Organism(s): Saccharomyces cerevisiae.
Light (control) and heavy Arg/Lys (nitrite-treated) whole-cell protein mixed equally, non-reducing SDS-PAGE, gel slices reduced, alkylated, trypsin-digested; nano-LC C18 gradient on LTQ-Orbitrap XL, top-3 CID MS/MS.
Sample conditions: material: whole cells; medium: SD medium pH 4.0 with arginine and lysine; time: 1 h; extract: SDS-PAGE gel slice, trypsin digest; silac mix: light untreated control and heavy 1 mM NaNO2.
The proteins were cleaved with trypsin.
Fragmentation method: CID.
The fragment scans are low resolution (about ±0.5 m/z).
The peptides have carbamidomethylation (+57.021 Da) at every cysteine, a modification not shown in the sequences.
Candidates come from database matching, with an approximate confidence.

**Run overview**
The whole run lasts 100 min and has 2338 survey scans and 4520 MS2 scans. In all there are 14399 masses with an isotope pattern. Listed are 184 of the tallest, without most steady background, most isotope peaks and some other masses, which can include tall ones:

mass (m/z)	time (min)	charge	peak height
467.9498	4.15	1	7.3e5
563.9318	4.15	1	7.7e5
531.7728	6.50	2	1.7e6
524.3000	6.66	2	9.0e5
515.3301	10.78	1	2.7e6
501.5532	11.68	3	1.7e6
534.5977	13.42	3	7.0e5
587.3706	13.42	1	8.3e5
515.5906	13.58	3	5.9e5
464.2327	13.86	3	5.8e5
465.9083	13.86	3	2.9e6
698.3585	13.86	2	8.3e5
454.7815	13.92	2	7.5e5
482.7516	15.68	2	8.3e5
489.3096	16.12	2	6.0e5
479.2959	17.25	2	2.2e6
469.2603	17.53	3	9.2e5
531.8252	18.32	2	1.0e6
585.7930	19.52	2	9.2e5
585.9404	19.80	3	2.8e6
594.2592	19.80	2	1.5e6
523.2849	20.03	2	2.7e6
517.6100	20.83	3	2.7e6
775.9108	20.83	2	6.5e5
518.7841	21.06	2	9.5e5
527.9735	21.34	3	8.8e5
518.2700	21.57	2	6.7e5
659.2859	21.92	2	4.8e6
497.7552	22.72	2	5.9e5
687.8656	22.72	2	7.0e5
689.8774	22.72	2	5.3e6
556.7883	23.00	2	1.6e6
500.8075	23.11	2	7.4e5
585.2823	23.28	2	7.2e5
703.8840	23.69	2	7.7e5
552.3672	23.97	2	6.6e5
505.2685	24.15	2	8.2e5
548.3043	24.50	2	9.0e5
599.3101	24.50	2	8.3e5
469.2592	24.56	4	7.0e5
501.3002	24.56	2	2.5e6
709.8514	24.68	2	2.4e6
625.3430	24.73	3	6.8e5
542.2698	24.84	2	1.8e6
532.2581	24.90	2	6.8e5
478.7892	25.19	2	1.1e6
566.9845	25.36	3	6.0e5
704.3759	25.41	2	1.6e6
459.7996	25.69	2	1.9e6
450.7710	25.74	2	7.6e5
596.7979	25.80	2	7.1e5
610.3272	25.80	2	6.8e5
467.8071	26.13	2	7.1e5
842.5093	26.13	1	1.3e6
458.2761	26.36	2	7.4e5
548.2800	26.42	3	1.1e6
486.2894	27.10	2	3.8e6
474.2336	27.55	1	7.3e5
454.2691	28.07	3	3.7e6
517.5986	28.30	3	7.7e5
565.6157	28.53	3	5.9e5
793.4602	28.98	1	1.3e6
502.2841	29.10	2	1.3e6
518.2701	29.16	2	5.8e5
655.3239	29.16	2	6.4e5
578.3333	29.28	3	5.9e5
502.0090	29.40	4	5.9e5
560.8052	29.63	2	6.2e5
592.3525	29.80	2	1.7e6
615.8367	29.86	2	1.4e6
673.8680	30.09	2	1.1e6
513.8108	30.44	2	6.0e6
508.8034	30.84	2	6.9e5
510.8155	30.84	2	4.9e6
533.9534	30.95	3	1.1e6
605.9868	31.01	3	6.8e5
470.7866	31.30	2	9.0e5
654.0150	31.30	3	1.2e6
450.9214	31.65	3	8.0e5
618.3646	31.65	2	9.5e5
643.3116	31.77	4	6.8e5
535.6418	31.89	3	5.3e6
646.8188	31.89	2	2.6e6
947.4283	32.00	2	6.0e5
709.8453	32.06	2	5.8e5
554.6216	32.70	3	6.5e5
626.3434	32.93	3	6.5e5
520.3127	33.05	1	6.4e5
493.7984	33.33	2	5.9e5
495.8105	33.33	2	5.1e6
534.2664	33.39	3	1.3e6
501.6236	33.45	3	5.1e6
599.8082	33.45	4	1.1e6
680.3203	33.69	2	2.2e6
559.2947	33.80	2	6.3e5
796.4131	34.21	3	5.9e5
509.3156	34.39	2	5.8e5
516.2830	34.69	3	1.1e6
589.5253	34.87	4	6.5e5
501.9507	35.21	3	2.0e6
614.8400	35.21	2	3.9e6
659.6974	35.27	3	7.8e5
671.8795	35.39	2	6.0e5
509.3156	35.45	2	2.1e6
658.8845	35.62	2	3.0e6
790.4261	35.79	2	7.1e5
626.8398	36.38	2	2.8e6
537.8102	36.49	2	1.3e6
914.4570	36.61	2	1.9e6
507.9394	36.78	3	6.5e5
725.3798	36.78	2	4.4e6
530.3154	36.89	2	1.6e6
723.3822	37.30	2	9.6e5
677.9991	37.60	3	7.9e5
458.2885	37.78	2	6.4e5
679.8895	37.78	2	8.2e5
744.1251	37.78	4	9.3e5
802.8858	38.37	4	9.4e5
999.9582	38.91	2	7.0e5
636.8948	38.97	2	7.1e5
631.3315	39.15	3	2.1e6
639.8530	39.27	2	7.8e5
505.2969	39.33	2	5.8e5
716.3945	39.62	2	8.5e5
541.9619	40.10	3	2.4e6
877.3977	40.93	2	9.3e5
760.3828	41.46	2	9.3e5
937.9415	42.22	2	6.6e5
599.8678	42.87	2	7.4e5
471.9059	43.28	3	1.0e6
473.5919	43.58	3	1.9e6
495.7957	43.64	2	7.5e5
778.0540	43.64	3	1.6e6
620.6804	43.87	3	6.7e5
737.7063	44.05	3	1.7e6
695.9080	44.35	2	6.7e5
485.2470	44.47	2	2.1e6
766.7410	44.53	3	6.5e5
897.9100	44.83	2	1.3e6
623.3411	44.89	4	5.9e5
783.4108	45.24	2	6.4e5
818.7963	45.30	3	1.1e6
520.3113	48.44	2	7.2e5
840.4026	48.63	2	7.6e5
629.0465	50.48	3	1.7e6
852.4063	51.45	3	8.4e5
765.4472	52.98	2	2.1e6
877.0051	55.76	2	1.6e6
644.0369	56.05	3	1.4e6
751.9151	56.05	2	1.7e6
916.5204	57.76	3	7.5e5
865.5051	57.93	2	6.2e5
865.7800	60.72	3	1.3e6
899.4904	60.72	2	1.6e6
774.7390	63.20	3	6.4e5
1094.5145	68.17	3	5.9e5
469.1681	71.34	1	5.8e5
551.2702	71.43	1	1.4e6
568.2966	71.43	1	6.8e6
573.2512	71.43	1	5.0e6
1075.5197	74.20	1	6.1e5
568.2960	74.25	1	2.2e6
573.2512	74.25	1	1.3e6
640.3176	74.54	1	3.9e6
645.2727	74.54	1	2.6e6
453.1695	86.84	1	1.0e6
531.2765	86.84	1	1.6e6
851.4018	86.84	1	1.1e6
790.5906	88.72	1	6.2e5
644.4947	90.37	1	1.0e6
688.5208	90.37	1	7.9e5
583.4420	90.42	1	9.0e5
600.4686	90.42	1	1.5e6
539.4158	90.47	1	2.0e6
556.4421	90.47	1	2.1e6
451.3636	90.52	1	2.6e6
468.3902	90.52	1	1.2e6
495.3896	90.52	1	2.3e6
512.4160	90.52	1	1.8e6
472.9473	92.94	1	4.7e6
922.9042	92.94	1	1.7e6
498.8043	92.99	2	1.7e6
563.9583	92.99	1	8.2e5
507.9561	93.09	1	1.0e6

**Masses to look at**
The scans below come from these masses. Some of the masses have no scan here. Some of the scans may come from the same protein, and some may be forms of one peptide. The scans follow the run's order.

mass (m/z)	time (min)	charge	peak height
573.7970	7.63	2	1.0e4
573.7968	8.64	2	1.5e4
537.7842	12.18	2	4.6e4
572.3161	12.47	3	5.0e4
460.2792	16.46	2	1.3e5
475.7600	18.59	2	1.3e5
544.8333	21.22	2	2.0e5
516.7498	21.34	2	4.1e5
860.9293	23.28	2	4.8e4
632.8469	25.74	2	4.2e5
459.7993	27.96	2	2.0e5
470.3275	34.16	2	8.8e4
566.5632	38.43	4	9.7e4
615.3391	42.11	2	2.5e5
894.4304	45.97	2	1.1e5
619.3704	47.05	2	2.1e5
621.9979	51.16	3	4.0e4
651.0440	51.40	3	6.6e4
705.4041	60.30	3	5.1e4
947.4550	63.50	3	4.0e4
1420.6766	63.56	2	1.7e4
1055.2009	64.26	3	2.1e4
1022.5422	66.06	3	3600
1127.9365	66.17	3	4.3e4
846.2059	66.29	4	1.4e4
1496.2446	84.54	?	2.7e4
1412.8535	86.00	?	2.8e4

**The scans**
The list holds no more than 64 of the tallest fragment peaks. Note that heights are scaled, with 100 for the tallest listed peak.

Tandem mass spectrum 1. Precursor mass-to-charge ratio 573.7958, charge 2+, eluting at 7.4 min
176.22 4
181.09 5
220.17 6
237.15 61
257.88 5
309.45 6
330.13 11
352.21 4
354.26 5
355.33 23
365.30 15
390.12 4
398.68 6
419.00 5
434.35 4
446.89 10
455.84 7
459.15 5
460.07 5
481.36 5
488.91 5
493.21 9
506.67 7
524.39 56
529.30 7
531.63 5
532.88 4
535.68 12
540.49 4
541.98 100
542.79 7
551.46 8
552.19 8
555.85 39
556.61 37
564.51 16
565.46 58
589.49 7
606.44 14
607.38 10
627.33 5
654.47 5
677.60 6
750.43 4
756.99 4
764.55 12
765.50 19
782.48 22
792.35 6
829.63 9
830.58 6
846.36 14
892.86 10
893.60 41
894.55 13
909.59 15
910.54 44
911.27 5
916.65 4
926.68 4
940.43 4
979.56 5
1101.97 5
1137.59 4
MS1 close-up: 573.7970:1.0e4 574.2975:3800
Assignment: VHQQIADM[Oxidation]GK[Label:2H(4)] (prob. 0.99)
Fragment assignments:
| m/z | ion |
|---|---|
| 355.33 | y3 |
| 654.47 | y6 |
| 782.48 | y7 |
| 910.54 | y8 |
| 455.84 | y8²⁺ |
| 524.39 | y9²⁺ |
| 237.15 | b2 |
| 365.30 | b3 |
| 493.21 | b4 |
| 606.44 | b5 |
| 792.35 | b7 |
| 765.50 | y7-NH3 |
| 446.89 | y8-H2O²⁺ |
| 220.17 | b2-NH3 |
| 589.49 | b5-NH3 |
| 979.56 | b9-NH3 |
| 764.55 | y7-H2O or a7 |

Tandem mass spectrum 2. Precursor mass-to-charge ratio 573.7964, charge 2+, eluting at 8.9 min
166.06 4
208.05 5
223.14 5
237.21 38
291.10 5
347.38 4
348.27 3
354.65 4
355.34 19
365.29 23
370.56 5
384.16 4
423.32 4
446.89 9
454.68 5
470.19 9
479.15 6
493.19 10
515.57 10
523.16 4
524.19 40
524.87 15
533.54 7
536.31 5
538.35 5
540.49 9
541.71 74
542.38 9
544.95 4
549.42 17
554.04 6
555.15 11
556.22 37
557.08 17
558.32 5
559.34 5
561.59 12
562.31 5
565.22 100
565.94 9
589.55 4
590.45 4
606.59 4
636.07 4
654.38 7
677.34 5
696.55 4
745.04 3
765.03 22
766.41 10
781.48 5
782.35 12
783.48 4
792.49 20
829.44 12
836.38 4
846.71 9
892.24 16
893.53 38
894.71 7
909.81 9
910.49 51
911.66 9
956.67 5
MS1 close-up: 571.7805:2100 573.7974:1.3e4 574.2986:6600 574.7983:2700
The same precursor as scan 1. Shared peaks include scan 1's b4, b5, b7, y3, y6, y7, y8 and y9²⁺.
Assignment: VHQQIADM[Oxidation]GK[Label:2H(4)] (prob. 0.99)
Fragment assignments:
| m/z | ion |
|---|---|
| 208.05 | y2 |
| 355.34 | y3 |
| 470.19 | y4 |
| 541.71 | y5 |
| 654.38 | y6 |
| 782.35 | y7 |
| 910.49 | y8 |
| 524.19 | y9²⁺ |
| 237.21 | b2 |
| 365.29 | b3 |
| 493.19 | b4 |
| 606.59 | b5 |
| 677.34 | b6 |
| 792.49 | b7 |
| 893.53 | y8-NH3 |
| 515.57 | y9-H2O²⁺ |
| 347.38 | b3-H2O |
| 565.22 | precursor-H2O²⁺ |
| 783.48 | y7 M+1 |
| 894.71 | y8-NH3 M+1 |
| 911.66 | y8 M+1 |

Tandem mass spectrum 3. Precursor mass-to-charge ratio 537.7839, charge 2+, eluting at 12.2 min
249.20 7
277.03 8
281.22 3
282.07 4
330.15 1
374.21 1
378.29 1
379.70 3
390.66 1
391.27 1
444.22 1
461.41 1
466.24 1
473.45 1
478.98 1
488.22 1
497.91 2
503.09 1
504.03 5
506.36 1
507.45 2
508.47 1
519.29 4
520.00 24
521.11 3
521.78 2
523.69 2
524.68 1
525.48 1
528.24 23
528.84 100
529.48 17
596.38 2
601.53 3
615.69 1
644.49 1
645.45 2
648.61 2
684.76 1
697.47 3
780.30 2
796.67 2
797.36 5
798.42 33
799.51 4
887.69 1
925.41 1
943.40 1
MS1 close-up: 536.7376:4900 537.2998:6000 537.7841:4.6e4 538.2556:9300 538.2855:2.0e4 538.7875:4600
Assignment: no confident match

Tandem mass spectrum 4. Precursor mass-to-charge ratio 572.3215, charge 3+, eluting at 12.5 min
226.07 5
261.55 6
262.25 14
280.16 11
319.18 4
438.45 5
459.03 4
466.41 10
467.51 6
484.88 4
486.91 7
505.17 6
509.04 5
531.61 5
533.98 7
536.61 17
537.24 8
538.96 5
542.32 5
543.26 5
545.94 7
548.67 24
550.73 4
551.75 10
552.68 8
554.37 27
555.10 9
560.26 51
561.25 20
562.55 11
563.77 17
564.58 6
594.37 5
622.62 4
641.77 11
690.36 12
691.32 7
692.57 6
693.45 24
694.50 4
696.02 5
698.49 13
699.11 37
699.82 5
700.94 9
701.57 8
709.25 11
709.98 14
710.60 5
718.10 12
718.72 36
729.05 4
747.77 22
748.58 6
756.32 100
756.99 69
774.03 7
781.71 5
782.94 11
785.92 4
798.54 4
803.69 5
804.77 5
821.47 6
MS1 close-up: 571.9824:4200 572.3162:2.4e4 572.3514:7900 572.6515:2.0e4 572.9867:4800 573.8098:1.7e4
Assignment: AK[Label:2H(4)]DNSEK[Label:2H(4)]LQVQGEEK[Label:2H(4)] (prob. 0.90)
Fragment assignments:
| m/z | ion |
|---|---|
| 280.16 | y2 |
| 466.41 | y4 |
| 594.37 | y5 |
| 693.45 | y6 |
| 821.47 | y7 |
| 533.98 | y9²⁺ |
| 641.77 | y11²⁺ |
| 699.11 | y12²⁺ |
| 756.32 | y13²⁺ |
| 319.18 | b3 |
| 718.72 | b13²⁺ |
| 782.94 | b14²⁺ |
| 262.25 | y2-H2O |
| 694.50 | y6 M+1 |

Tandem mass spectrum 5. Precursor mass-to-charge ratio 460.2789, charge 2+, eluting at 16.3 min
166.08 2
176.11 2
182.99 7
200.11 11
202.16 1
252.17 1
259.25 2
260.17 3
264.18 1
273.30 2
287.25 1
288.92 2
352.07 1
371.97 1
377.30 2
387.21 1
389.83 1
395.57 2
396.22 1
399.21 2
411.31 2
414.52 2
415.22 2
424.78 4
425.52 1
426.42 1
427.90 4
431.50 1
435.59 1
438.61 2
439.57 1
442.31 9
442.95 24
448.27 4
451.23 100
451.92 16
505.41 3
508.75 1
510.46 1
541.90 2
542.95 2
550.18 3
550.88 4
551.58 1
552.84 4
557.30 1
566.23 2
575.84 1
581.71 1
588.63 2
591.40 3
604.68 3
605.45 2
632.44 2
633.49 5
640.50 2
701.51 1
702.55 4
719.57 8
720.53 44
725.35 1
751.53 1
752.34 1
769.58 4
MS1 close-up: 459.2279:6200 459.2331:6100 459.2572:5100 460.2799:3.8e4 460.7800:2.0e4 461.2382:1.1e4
Assignment: AQSQGALLK[Label:2H(4)] (prob. 0.99)
Fragment assignments:
| m/z | ion |
|---|---|
| 377.30 | y3 |
| 505.41 | y5 |
| 633.49 | y6 |
| 720.53 | y7 |
| 424.78 | y8²⁺ |
| 200.11 | b2 |
| 415.22 | b4 |
| 769.58 | b8 |
| 702.55 | y7-H2O |
| 451.23 | precursor-H2O²⁺ |

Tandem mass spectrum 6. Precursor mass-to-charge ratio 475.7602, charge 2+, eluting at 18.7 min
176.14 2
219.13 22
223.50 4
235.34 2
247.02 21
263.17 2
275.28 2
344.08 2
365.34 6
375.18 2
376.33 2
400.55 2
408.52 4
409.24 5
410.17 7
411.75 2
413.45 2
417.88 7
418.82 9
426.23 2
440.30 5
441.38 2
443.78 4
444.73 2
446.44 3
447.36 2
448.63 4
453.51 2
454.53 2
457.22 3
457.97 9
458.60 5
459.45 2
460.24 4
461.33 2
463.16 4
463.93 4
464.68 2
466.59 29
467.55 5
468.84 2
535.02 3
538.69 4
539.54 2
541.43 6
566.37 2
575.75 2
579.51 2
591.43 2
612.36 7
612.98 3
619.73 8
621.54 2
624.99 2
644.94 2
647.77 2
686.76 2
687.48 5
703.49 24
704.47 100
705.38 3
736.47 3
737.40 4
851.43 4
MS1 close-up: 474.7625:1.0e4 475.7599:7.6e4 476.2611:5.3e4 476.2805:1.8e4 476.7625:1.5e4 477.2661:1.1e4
Assignment: VFYTTSTK[Label:2H(4)] (prob. 0.99)
Fragment assignments:
| m/z | ion |
|---|---|
| 440.30 | y4 |
| 541.43 | y5 |
| 704.47 | y6 |
| 851.43 | y7 |
| 247.02 | b2 |
| 410.17 | b3 |
| 612.36 | b5 |
| 687.48 | y6-NH3 |
| 219.13 | a2 |
| 466.59 | precursor-H2O²⁺ |
| 441.38 | y4 M+1 |
| 705.38 | y6 M+1 |

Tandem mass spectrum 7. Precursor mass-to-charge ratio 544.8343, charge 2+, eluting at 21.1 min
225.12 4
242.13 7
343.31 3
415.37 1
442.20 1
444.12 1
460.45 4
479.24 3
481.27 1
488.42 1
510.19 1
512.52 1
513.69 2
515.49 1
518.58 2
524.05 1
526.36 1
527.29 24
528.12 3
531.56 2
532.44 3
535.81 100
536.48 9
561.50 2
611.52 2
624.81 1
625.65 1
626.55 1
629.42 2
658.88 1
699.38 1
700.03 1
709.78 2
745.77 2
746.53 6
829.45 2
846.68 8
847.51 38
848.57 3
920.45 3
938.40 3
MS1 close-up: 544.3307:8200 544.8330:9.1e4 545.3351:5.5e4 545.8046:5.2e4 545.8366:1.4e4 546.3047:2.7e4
Assignment: LQTGQTPIVK[Label:2H(4)] (prob. 0.99)
Fragment assignments:
| m/z | ion |
|---|---|
| 460.45 | y4 |
| 561.50 | y5 |
| 746.53 | y7 |
| 847.51 | y8 |
| 242.13 | b2 |
| 343.31 | b3 |
| 938.40 | b9 |
| 829.45 | y8-H2O |
| 225.12 | b2-NH3 |
| 920.45 | b9-H2O |
| 535.81 | precursor-H2O²⁺ |
| 848.57 | y8 M+1 |

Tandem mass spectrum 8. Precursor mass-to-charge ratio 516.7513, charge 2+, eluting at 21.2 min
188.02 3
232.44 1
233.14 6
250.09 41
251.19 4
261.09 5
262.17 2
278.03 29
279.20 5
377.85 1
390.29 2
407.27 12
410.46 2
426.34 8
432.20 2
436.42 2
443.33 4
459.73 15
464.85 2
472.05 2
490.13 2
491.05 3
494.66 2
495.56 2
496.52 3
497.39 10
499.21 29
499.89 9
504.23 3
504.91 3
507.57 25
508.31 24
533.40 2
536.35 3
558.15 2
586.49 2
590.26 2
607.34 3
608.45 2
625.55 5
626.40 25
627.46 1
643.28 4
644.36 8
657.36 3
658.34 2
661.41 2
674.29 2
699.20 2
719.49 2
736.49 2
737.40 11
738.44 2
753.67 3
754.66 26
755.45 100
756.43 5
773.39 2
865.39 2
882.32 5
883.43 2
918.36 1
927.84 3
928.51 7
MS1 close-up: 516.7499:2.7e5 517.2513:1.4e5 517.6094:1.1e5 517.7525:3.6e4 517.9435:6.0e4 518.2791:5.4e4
Assignment: NYEEAFQK[Label:2H(4)] (prob. 0.99)
Fragment assignments:
| m/z | ion |
|---|---|
| 426.34 | y3 |
| 497.39 | y4 |
| 626.40 | y5 |
| 755.45 | y6 |
| 459.73 | y7²⁺ |
| 278.03 | b2 |
| 407.27 | b3 |
| 536.35 | b4 |
| 607.34 | b5 |
| 882.32 | b7 |
| 736.49 | b6-H2O |
| 865.39 | b7-NH3 |
| 250.09 | a2 |
| 737.40 | b6-NH3 or y6-H2O |
| 507.57 | precursor-H2O²⁺ |
| 627.46 | y5 M+1 |
| 756.43 | y6 M+1 |
| 883.43 | b7 M+1 |

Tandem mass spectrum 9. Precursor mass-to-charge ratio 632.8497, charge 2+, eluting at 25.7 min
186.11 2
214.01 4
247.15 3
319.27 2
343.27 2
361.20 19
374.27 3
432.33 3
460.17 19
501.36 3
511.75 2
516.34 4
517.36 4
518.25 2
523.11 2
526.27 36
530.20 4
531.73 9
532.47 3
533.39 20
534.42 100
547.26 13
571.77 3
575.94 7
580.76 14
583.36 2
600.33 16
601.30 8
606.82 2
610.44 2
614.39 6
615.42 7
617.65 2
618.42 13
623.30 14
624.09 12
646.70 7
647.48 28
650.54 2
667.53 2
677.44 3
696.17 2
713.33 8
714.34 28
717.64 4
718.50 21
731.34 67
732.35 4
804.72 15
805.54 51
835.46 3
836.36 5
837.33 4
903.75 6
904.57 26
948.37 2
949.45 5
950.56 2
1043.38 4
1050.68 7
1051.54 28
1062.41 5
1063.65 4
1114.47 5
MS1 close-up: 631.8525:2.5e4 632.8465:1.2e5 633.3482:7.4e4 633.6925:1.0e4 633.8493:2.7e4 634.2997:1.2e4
Assignment: NVM[Oxidation]VSALPTNAK[Label:2H(4)] (prob. 0.99)
Fragment assignments:
| m/z | ion |
|---|---|
| 534.42 | y5 |
| 647.48 | y6 |
| 718.50 | y7 |
| 805.54 | y8 |
| 904.57 | y9 |
| 1051.54 | y10 |
| 526.27 | y10²⁺ |
| 575.94 | y11²⁺ |
| 361.20 | b3 |
| 460.17 | b4 |
| 547.26 | b5 |
| 618.42 | b6 |
| 731.34 | b7 |
| 1114.47 | b11 |
| 319.27 | y3-NH3 |
| 516.34 | y5-H2O |
| 343.27 | b3-H2O |
| 530.20 | b5-NH3 |
| 600.33 | b6-H2O |
| 713.33 | b7-H2O |
| 714.34 | b7-NH3 |
| 186.11 | a2 |
| 432.33 | a4 |
| 732.35 | b7 M+1 |

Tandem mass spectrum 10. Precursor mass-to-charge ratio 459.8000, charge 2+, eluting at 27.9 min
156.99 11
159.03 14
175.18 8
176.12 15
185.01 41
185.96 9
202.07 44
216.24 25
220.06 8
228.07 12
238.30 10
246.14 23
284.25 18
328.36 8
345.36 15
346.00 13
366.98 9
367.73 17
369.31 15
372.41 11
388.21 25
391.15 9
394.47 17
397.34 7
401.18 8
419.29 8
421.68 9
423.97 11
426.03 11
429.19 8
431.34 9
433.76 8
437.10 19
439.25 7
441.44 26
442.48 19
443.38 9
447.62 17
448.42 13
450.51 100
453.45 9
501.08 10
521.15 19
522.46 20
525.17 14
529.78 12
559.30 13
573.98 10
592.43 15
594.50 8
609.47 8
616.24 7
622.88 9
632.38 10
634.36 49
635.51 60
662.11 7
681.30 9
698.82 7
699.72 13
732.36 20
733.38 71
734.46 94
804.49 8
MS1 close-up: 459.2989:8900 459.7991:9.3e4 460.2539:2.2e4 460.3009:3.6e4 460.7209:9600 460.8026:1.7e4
Assignment: IAVLQGVSK[Label:2H(4)] (prob. 0.98)
Fragment assignments:
| m/z | ion |
|---|---|
| 238.30 | y2 |
| 522.46 | y5 |
| 635.51 | y6 |
| 734.46 | y7 |
| 185.01 | b2 |
| 284.25 | b3 |
| 397.34 | b4 |
| 681.30 | b7 |
| 394.47 | y4 or y8-H2O²⁺ |
| 450.51 | precursor-H2O²⁺ |

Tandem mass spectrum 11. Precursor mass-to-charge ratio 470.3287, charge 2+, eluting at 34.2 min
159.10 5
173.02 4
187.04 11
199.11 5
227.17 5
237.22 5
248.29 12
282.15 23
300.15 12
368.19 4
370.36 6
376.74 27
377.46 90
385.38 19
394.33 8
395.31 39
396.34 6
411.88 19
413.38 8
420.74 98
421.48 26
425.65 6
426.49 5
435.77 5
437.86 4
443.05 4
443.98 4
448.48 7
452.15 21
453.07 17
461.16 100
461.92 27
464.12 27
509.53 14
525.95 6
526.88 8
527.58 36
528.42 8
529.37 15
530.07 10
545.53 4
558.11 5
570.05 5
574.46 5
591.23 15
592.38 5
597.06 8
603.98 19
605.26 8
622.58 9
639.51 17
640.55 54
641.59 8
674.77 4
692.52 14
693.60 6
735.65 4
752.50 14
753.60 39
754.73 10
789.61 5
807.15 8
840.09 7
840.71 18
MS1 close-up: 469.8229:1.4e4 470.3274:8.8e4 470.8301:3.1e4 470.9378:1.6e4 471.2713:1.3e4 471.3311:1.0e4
Assignment: VSLIK[Label:2H(4)]FPK[Label:2H(4)] (prob. 0.99)
Fragment assignments:
| m/z | ion |
|---|---|
| 248.29 | y2 |
| 395.31 | y3 |
| 527.58 | y4 |
| 640.55 | y5 |
| 753.60 | y6 |
| 377.46 | y6²⁺ |
| 840.71 | y7 |
| 420.74 | y7²⁺ |
| 187.04 | b2 |
| 300.15 | b3 |
| 413.38 | b4 |
| 545.53 | b5 |
| 692.52 | b6 |
| 789.61 | b7 |
| 735.65 | y6-H2O |
| 159.10 | a2 |
| 385.38 | a4 |
| 461.16 | precursor-H2O²⁺ |
| 396.34 | y3 M+1 |
| 641.59 | y5 M+1 |
| 693.60 | b6 M+1 |
| 754.73 | y6 M+1 |

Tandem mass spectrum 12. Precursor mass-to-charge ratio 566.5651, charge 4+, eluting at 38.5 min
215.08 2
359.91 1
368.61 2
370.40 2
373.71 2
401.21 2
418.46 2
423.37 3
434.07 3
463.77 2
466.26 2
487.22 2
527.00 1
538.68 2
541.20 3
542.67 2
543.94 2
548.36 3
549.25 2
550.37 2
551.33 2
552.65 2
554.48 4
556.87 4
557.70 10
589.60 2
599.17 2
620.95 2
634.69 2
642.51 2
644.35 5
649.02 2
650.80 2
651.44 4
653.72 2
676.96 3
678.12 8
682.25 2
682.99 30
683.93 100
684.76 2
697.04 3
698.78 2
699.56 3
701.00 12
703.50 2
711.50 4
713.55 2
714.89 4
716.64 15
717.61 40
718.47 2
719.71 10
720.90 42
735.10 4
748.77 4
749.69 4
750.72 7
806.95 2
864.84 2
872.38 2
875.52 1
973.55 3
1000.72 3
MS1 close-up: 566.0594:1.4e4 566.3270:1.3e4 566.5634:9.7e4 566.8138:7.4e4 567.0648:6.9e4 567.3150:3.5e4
Assignment: LTGNQHLVISNITDEHVAGIK[Label:2H(4)] (prob. 0.99)
Fragment assignments:
| m/z | ion |
|---|---|
| 973.55 | y9 |
| 487.22 | y9²⁺ |
| 543.94 | y10²⁺ |
| 644.35 | y12²⁺ |
| 701.00 | y13²⁺ |
| 806.95 | y15²⁺ |
| 683.93 | y19³⁺ |
| 717.61 | y20³⁺ |
| 215.08 | b2 |
| 651.44 | b6 |
| 1000.72 | b19²⁺ |

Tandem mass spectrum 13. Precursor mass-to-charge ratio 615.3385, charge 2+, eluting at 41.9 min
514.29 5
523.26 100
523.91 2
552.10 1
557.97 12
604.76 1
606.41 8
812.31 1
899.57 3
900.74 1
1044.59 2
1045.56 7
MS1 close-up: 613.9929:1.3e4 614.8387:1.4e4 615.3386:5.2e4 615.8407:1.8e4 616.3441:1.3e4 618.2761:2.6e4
Assignment: IAPTSDSFIFK[Label:2H(4)] (prob. 0.55)
Fragment assignments:
| m/z | ion |
|---|---|
| 557.97 | y4 |
| 1045.56 | y9 |
| 523.26 | y9²⁺ |
| 514.29 | y9-H2O²⁺ |
| 606.41 | precursor-H2O²⁺ |

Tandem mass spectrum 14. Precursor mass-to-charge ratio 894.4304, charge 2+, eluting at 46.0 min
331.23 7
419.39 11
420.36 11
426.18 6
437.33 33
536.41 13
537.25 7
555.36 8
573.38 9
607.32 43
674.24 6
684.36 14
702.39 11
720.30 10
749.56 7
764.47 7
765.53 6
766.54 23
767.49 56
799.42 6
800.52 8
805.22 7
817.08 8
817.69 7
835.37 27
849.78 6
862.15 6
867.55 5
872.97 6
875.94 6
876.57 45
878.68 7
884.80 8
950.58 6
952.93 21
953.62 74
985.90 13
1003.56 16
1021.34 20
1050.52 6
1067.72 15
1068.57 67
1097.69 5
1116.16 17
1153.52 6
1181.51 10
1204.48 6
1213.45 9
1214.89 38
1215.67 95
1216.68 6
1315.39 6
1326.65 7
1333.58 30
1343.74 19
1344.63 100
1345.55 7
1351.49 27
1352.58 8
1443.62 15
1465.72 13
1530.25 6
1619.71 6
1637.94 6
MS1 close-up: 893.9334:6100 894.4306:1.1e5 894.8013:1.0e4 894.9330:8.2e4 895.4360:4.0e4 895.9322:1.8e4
Assignment: IGSSVEFDWCAVNTAK[Label:2H(4)] (prob. 0.99)
Fragment assignments:
| m/z | ion |
|---|---|
| 437.33 | y4 |
| 536.41 | y5 |
| 607.32 | y6 |
| 767.49 | y7 |
| 953.62 | y8 |
| 1068.57 | y9 |
| 1215.67 | y10 |
| 1344.63 | y11 |
| 1443.62 | y12 |
| 573.38 | b6 |
| 720.30 | b7 |
| 835.37 | b8 |
| 1181.51 | b10 |
| 1465.72 | b13 |
| 1637.94 | b15 |
| 419.39 | y4-H2O |
| 420.36 | y4-NH3 |
| 749.56 | y7-H2O |
| 1050.52 | y9-H2O |
| 1326.65 | y11-H2O |
| 800.52 | y14-H2O²⁺ |
| 426.18 | b5-H2O |
| 555.36 | b6-H2O |
| 702.39 | b7-H2O |
| 1003.56 | b9-H2O |
| 1333.58 | b12-H2O |
| 1619.71 | b15-H2O |
| 1153.52 | a10 |
| 1216.68 | y10 M+1 |
| 1345.55 | y11 M+1 |

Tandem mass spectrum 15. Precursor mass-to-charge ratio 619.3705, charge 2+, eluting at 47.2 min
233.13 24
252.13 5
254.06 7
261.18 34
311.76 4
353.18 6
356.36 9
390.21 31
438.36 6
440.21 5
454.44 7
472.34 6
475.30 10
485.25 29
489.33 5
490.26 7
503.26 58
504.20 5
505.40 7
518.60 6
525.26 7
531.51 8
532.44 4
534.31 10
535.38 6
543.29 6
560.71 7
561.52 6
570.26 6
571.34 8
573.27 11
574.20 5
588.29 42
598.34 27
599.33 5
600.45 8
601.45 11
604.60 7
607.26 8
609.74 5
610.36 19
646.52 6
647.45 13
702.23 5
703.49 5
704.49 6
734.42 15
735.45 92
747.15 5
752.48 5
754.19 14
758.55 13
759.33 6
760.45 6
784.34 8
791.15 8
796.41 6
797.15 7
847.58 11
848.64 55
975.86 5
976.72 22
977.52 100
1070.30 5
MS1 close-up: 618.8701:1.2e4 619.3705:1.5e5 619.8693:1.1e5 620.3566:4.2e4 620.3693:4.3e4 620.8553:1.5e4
Assignment: FLEILPSSVTK[Label:2H(4)] (prob. 0.99)
Fragment assignments:
| m/z | ion |
|---|---|
| 252.13 | y2 |
| 438.36 | y4 |
| 525.26 | y5 |
| 311.76 | y6²⁺ |
| 735.45 | y7 |
| 848.64 | y8 |
| 977.52 | y9 |
| 489.33 | y9²⁺ |
| 261.18 | b2 |
| 390.21 | b3 |
| 503.26 | b4 |
| 485.25 | b4-H2O |
| 598.34 | b5-H2O |
| 233.13 | a2 |
| 475.30 | a4 |
| 610.36 | precursor-H2O²⁺ |
| 504.20 | b4 M+1 |
| 599.33 | b5-H2O M+1 |

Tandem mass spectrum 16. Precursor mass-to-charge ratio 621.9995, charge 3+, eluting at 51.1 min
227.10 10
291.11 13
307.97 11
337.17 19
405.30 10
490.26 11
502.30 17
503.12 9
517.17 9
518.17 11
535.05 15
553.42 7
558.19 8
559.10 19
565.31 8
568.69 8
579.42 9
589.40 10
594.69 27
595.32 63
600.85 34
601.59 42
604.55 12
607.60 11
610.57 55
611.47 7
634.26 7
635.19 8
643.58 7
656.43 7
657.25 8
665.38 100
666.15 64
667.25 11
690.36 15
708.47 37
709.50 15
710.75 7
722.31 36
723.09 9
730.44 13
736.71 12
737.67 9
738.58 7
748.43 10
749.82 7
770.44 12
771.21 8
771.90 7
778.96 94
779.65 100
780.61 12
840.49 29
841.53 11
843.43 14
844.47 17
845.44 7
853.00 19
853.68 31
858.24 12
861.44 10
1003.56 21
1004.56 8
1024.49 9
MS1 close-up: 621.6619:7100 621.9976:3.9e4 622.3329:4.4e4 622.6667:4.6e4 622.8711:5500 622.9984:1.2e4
Assignment: CM[Oxidation]NIVNIYK[Label:2H(4)]ELESVK[Label:2H(4)] (prob. 0.99)
Fragment assignments:
| m/z | ion |
|---|---|
| 337.17 | y3 |
| 579.42 | y5 |
| 708.47 | y6 |
| 840.49 | y7 |
| 1003.56 | y8 |
| 502.30 | y8²⁺ |
| 559.10 | y9²⁺ |
| 665.38 | y11²⁺ |
| 722.31 | y12²⁺ |
| 778.96 | y13²⁺ |
| 307.97 | b2 |
| 535.05 | b4 |
| 634.26 | b5 |
| 861.44 | b7 |
| 1024.49 | b8 |
| 643.58 | b10²⁺ |
| 690.36 | y6-H2O |
| 656.43 | y11-H2O²⁺ |
| 517.17 | b4-H2O |
| 518.17 | b4-NH3 |
| 709.50 | y6 M+1 |
| 841.53 | y7 M+1 |
| 1004.56 | y8 M+1 |

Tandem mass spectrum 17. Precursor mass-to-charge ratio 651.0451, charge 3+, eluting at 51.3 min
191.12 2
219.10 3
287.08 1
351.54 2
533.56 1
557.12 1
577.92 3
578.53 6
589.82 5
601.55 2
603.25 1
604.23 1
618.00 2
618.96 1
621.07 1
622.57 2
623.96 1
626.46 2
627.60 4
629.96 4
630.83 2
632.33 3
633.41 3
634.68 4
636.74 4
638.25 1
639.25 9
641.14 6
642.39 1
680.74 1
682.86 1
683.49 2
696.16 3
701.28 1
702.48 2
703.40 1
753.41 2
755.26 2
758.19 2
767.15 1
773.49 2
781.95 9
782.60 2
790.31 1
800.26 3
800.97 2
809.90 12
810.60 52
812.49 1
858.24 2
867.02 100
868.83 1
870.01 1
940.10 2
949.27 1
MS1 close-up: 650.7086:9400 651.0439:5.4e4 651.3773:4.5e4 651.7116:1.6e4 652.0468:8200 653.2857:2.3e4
Assignment: AFLGGDIVPK[Label:2H(4)]PVDLM[Oxidation]LNK[Label:2H(4)] (prob. 0.98)
Fragment assignments:
| m/z | ion |
|---|---|
| 589.82 | y10²⁺ |
| 639.25 | y11²⁺ |
| 696.16 | y12²⁺ |
| 781.95 | y14²⁺ |
| 810.60 | y15²⁺ |
| 867.02 | y16²⁺ |
| 578.53 | y16³⁺ |
| 627.60 | y17³⁺ |
| 219.10 | b2 |
| 773.49 | b8 |

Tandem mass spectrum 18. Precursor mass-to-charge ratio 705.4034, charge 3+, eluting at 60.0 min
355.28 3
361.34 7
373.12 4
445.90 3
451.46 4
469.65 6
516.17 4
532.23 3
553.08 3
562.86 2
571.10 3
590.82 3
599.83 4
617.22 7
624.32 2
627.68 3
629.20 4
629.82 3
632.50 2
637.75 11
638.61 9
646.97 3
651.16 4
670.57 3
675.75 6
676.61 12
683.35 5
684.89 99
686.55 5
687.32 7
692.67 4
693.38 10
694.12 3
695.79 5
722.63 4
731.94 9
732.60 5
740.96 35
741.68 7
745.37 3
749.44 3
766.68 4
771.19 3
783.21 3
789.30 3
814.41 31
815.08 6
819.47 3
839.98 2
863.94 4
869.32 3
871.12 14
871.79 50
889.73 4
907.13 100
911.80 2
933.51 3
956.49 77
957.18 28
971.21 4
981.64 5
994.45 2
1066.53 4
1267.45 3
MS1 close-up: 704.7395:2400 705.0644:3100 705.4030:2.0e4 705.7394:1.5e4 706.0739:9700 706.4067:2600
Assignment: TTVANFEPSLDYIVAK[Label:2H(4)]IPK[Label:2H(4)] (prob. 0.90)
Fragment assignments:
| m/z | ion |
|---|---|
| 361.34 | y3 |
| 676.61 | y12²⁺ |
| 740.96 | y13²⁺ |
| 814.41 | y14²⁺ |
| 871.79 | y15²⁺ |
| 907.13 | y16²⁺ |
| 956.49 | y17²⁺ |
| 373.12 | b4 |
| 731.94 | y13-H2O²⁺ |
| 355.28 | b4-H2O |
| 745.37 | b7-H2O |

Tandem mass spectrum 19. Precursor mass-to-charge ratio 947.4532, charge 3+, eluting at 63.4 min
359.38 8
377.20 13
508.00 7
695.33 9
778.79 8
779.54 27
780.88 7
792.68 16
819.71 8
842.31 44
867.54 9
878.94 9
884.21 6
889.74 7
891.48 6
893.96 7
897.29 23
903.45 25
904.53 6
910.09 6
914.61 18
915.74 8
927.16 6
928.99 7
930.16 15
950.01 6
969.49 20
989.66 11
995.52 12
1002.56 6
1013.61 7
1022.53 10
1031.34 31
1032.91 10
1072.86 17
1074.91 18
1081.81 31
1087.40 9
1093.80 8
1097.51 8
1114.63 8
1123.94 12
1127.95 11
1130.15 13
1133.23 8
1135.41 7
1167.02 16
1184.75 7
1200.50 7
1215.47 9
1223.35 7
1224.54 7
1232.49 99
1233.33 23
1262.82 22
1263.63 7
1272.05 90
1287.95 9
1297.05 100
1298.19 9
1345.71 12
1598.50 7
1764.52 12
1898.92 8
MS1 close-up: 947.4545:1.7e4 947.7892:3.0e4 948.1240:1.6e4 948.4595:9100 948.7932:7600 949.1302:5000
Assignment: ALIPLGLGDDQDADGFQTAYSEWEPK[Label:2H(4)] (prob. 0.99)
Fragment assignments:
| m/z | ion |
|---|---|
| 377.20 | y3 |
| 779.54 | y6 |
| 1013.61 | y8 |
| 1114.63 | y9 |
| 695.33 | y11²⁺ |
| 1081.81 | y19²⁺ |
| 1167.02 | y21²⁺ |
| 1272.05 | y23²⁺ |
| 1093.80 | b11 |
| 914.61 | b18²⁺ |
| 1898.92 | b19 |
| 950.01 | b19²⁺ |
| 1031.34 | b20²⁺ |
| 1074.91 | b21²⁺ |
| 1232.49 | b23²⁺ |
| 1297.05 | b24²⁺ |
| 1345.71 | b25²⁺ |
| 995.52 | y8-H2O |
| 1097.51 | y9-NH3 |
| 1072.86 | y19-H2O²⁺ |
| 1022.53 | b20-H2O²⁺ |

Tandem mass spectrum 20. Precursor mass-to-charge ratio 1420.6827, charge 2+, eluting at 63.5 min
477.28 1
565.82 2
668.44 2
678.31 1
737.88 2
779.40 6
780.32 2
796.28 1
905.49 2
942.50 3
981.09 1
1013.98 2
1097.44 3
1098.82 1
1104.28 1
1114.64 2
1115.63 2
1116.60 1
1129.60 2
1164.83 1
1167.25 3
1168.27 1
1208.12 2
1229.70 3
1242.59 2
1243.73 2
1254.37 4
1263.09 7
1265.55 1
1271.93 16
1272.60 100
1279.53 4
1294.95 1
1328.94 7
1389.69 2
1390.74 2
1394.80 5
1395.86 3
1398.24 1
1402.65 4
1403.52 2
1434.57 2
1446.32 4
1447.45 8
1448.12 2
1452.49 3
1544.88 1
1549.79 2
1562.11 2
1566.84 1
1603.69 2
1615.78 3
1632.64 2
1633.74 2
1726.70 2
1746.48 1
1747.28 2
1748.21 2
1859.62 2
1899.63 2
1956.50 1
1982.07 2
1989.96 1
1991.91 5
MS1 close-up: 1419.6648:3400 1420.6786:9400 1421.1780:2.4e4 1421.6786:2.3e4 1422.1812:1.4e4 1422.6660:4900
The same neutral mass as scan 19, at another charge and at about the same time. Recurring here: that scan's y6, y9, y21²⁺ and y23²⁺.
Assignment: ALIPLGLGDDQDADGFQTAYSEWEPK[Label:2H(4)] (prob. 0.99)
Fragment assignments:
| m/z | ion |
|---|---|
| 779.40 | y6 |
| 942.50 | y7 |
| 1114.64 | y9 |
| 1242.59 | y10 |
| 1167.25 | y21²⁺ |
| 1271.93 | y23²⁺ |
| 1328.94 | y24²⁺ |
| 1279.53 | b13 |
| 1394.80 | b14 |
| 1097.44 | y9-NH3 |
| 1615.78 | y14-NH3 |
| 1434.57 | b15-NH3 |
| 780.32 | y6 M+1 |
| 1115.63 | y9 M+1 |
| 1243.73 | y10 M+1 |
| 1395.86 | b14 M+1 |

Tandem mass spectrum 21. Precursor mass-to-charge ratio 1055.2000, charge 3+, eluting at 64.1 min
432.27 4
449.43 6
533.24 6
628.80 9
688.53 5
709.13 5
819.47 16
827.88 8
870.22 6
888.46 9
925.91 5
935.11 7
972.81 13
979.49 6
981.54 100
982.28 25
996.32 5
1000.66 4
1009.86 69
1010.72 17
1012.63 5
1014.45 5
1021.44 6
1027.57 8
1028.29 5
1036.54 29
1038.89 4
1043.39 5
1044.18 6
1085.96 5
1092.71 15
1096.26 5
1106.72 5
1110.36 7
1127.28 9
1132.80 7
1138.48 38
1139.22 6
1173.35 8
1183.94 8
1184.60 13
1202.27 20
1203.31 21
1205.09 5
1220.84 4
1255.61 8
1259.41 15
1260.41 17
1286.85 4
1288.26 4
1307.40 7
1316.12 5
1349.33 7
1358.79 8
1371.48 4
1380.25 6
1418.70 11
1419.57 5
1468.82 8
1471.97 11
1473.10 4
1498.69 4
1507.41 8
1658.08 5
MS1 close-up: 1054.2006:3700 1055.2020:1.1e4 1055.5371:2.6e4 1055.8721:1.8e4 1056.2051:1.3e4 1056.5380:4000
Assignment: AAFDQLLEGLSGPPLHVYYASDGGNAANLAK[Label:2H(4)] (prob. 0.99)
Fragment assignments:
| m/z | ion |
|---|---|
| 449.43 | y4 |
| 819.47 | y9 |
| 1021.44 | y11 |
| 1092.71 | y12 |
| 1255.61 | y13 |
| 628.80 | y13²⁺ |
| 1418.70 | y14 |
| 827.88 | y16²⁺ |
| 981.54 | y19²⁺ |
| 1009.86 | y20²⁺ |
| 1138.48 | y23²⁺ |
| 1203.31 | y24²⁺ |
| 1259.41 | y25²⁺ |
| 1316.12 | y26²⁺ |
| 1380.25 | y27²⁺ |
| 533.24 | b5 |
| 888.46 | b8 |
| 1036.54 | b19²⁺ |
| 1471.97 | b29²⁺ |
| 1507.41 | b30²⁺ |
| 432.27 | y4-NH3 |
| 1184.60 | b12-H2O |
| 1027.57 | b19-H2O²⁺ |
| 972.81 | y19-H2O²⁺ or y19-NH3²⁺ |
| 1419.57 | y14 M+1 |

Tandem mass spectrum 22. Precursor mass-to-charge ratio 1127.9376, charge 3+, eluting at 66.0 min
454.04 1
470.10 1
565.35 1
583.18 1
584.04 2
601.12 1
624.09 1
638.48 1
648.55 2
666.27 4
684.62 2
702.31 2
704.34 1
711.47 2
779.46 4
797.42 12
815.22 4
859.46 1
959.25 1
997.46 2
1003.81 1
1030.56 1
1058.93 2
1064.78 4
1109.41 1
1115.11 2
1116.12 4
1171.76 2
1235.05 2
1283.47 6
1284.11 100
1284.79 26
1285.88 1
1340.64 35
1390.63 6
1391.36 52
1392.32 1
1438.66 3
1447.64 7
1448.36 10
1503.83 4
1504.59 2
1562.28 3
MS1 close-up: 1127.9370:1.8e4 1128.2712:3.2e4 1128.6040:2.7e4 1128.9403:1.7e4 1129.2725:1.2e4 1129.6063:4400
Assignment: TASDLLTLPQLLAQYSSSAPQNK[Label:2H(4)]VFYTTSTK[Label:2H(4)] (prob. 0.90)
Fragment assignments:
| m/z | ion |
|---|---|
| 1115.11 | y20²⁺ |
| 1284.11 | y23²⁺ |
| 1340.64 | y24²⁺ |
| 1391.36 | y25²⁺ |
| 1562.28 | y28²⁺ |
| 702.31 | b7 |
| 797.42 | b8-H2O |

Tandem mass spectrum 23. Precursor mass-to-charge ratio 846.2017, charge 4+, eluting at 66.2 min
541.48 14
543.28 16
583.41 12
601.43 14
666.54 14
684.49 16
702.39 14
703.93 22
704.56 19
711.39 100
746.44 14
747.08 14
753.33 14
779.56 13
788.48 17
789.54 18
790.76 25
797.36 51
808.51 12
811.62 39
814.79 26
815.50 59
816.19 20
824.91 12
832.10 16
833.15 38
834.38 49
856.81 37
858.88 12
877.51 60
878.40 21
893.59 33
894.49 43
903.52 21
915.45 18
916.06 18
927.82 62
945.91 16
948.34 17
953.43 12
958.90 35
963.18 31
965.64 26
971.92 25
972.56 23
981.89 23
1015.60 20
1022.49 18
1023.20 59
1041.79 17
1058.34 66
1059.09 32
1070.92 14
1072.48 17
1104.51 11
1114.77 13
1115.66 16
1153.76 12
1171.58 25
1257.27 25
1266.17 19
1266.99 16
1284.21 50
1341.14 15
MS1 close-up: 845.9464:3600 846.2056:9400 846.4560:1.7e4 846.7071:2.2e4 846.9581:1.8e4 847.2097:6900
Assignment: TASDLLTLPQLLAQYSSSAPQNK[Label:2H(4)]VFYTTSTK[Label:2H(4)] (prob. 0.99)
Fragment assignments:
| m/z | ion |
|---|---|
| 541.48 | y5 |
| 704.56 | y6 |
| 711.39 | y12²⁺ |
| 747.08 | y13²⁺ |
| 877.51 | y16²⁺ |
| 958.90 | y17²⁺ |
| 1023.20 | y18²⁺ |
| 1058.34 | y19²⁺ |
| 1171.58 | y21²⁺ |
| 1284.21 | y23²⁺ |
| 856.81 | y23³⁺ |
| 927.82 | y25³⁺ |
| 1041.79 | y28³⁺ |
| 601.43 | b6 |
| 702.39 | b7 |
| 815.50 | b8 |
| 1153.76 | b11 |
| 1266.17 | b24²⁺ |
| 797.36 | b8-H2O |
| 894.49 | y24³⁺ or b9-H2O |

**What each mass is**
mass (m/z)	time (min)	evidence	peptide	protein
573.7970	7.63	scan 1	VHQQIADM[Oxidation]GK[Label:2H(4)]	MET5
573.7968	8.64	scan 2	VHQQIADM[Oxidation]GK[Label:2H(4)]	MET5
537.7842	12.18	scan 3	unknown	-
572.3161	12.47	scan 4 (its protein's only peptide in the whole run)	AK[Label:2H(4)]DNSEK[Label:2H(4)]LQVQGEEK[Label:2H(4)]	ERG4 (rests on one peptide)
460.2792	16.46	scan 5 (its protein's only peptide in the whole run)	AQSQGALLK[Label:2H(4)]	PFK1 (rests on one peptide)
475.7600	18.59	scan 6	VFYTTSTK[Label:2H(4)]	MET5
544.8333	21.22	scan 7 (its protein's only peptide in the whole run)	LQTGQTPIVK[Label:2H(4)]	RPA135 (rests on one peptide)
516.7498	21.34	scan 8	NYEEAFQK[Label:2H(4)]	CPA2
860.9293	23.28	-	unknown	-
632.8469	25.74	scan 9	NVM[Oxidation]VSALPTNAK[Label:2H(4)]	MET5
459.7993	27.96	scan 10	IAVLQGVSK[Label:2H(4)]	MET5
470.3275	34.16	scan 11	VSLIK[Label:2H(4)]FPK[Label:2H(4)]	CPA2
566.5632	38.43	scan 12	LTGNQHLVISNITDEHVAGIK[Label:2H(4)]	MET5
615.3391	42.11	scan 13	IAPTSDSFIFK[Label:2H(4)] (uncertain)	MET5, if the peptide is right
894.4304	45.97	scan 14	IGSSVEFDWCAVNTAK[Label:2H(4)]	CPA2
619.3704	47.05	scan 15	FLEILPSSVTK[Label:2H(4)]	MET5
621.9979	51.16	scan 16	CM[Oxidation]NIVNIYK[Label:2H(4)]ELESVK[Label:2H(4)]	CPA2
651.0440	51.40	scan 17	AFLGGDIVPK[Label:2H(4)]PVDLM[Oxidation]LNK[Label:2H(4)]	CPA2
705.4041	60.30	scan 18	TTVANFEPSLDYIVAK[Label:2H(4)]IPK[Label:2H(4)]	CPA2
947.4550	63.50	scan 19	ALIPLGLGDDQDADGFQTAYSEWEPK[Label:2H(4)]	MET5
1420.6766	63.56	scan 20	ALIPLGLGDDQDADGFQTAYSEWEPK[Label:2H(4)]	MET5
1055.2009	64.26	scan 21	AAFDQLLEGLSGPPLHVYYASDGGNAANLAK[Label:2H(4)]	MET5
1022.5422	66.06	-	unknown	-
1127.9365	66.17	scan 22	TASDLLTLPQLLAQYSSSAPQNK[Label:2H(4)]VFYTTSTK[Label:2H(4)]	MET5
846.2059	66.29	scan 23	TASDLLTLPQLLAQYSSSAPQNK[Label:2H(4)]VFYTTSTK[Label:2H(4)]	MET5
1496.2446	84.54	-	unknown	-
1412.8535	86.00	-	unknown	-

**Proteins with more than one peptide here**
- Scans 1, 2, 6, 9, 10, 12, 15, 19, 20, 21, 22 and 23: 9 peptides of Sulfite reductase [NADPH] subunit beta (MET5, P47169). These scans cover residues 2-32, 239-258, 668-698, 804-829, 985-1006 and 1257-1277 of its 1442 residues. Scan 13 may belong here too.
- Scans 8, 11, 14, 16, 17 and 18: 6 peptides of Carbamoyl phosphate synthase arginine-specific large chain (CPA2, P03965). These scans cover residues 360-378, 407-414, 479-493, 591-606, 888-905 and 1016-1023 of its 1118 residues.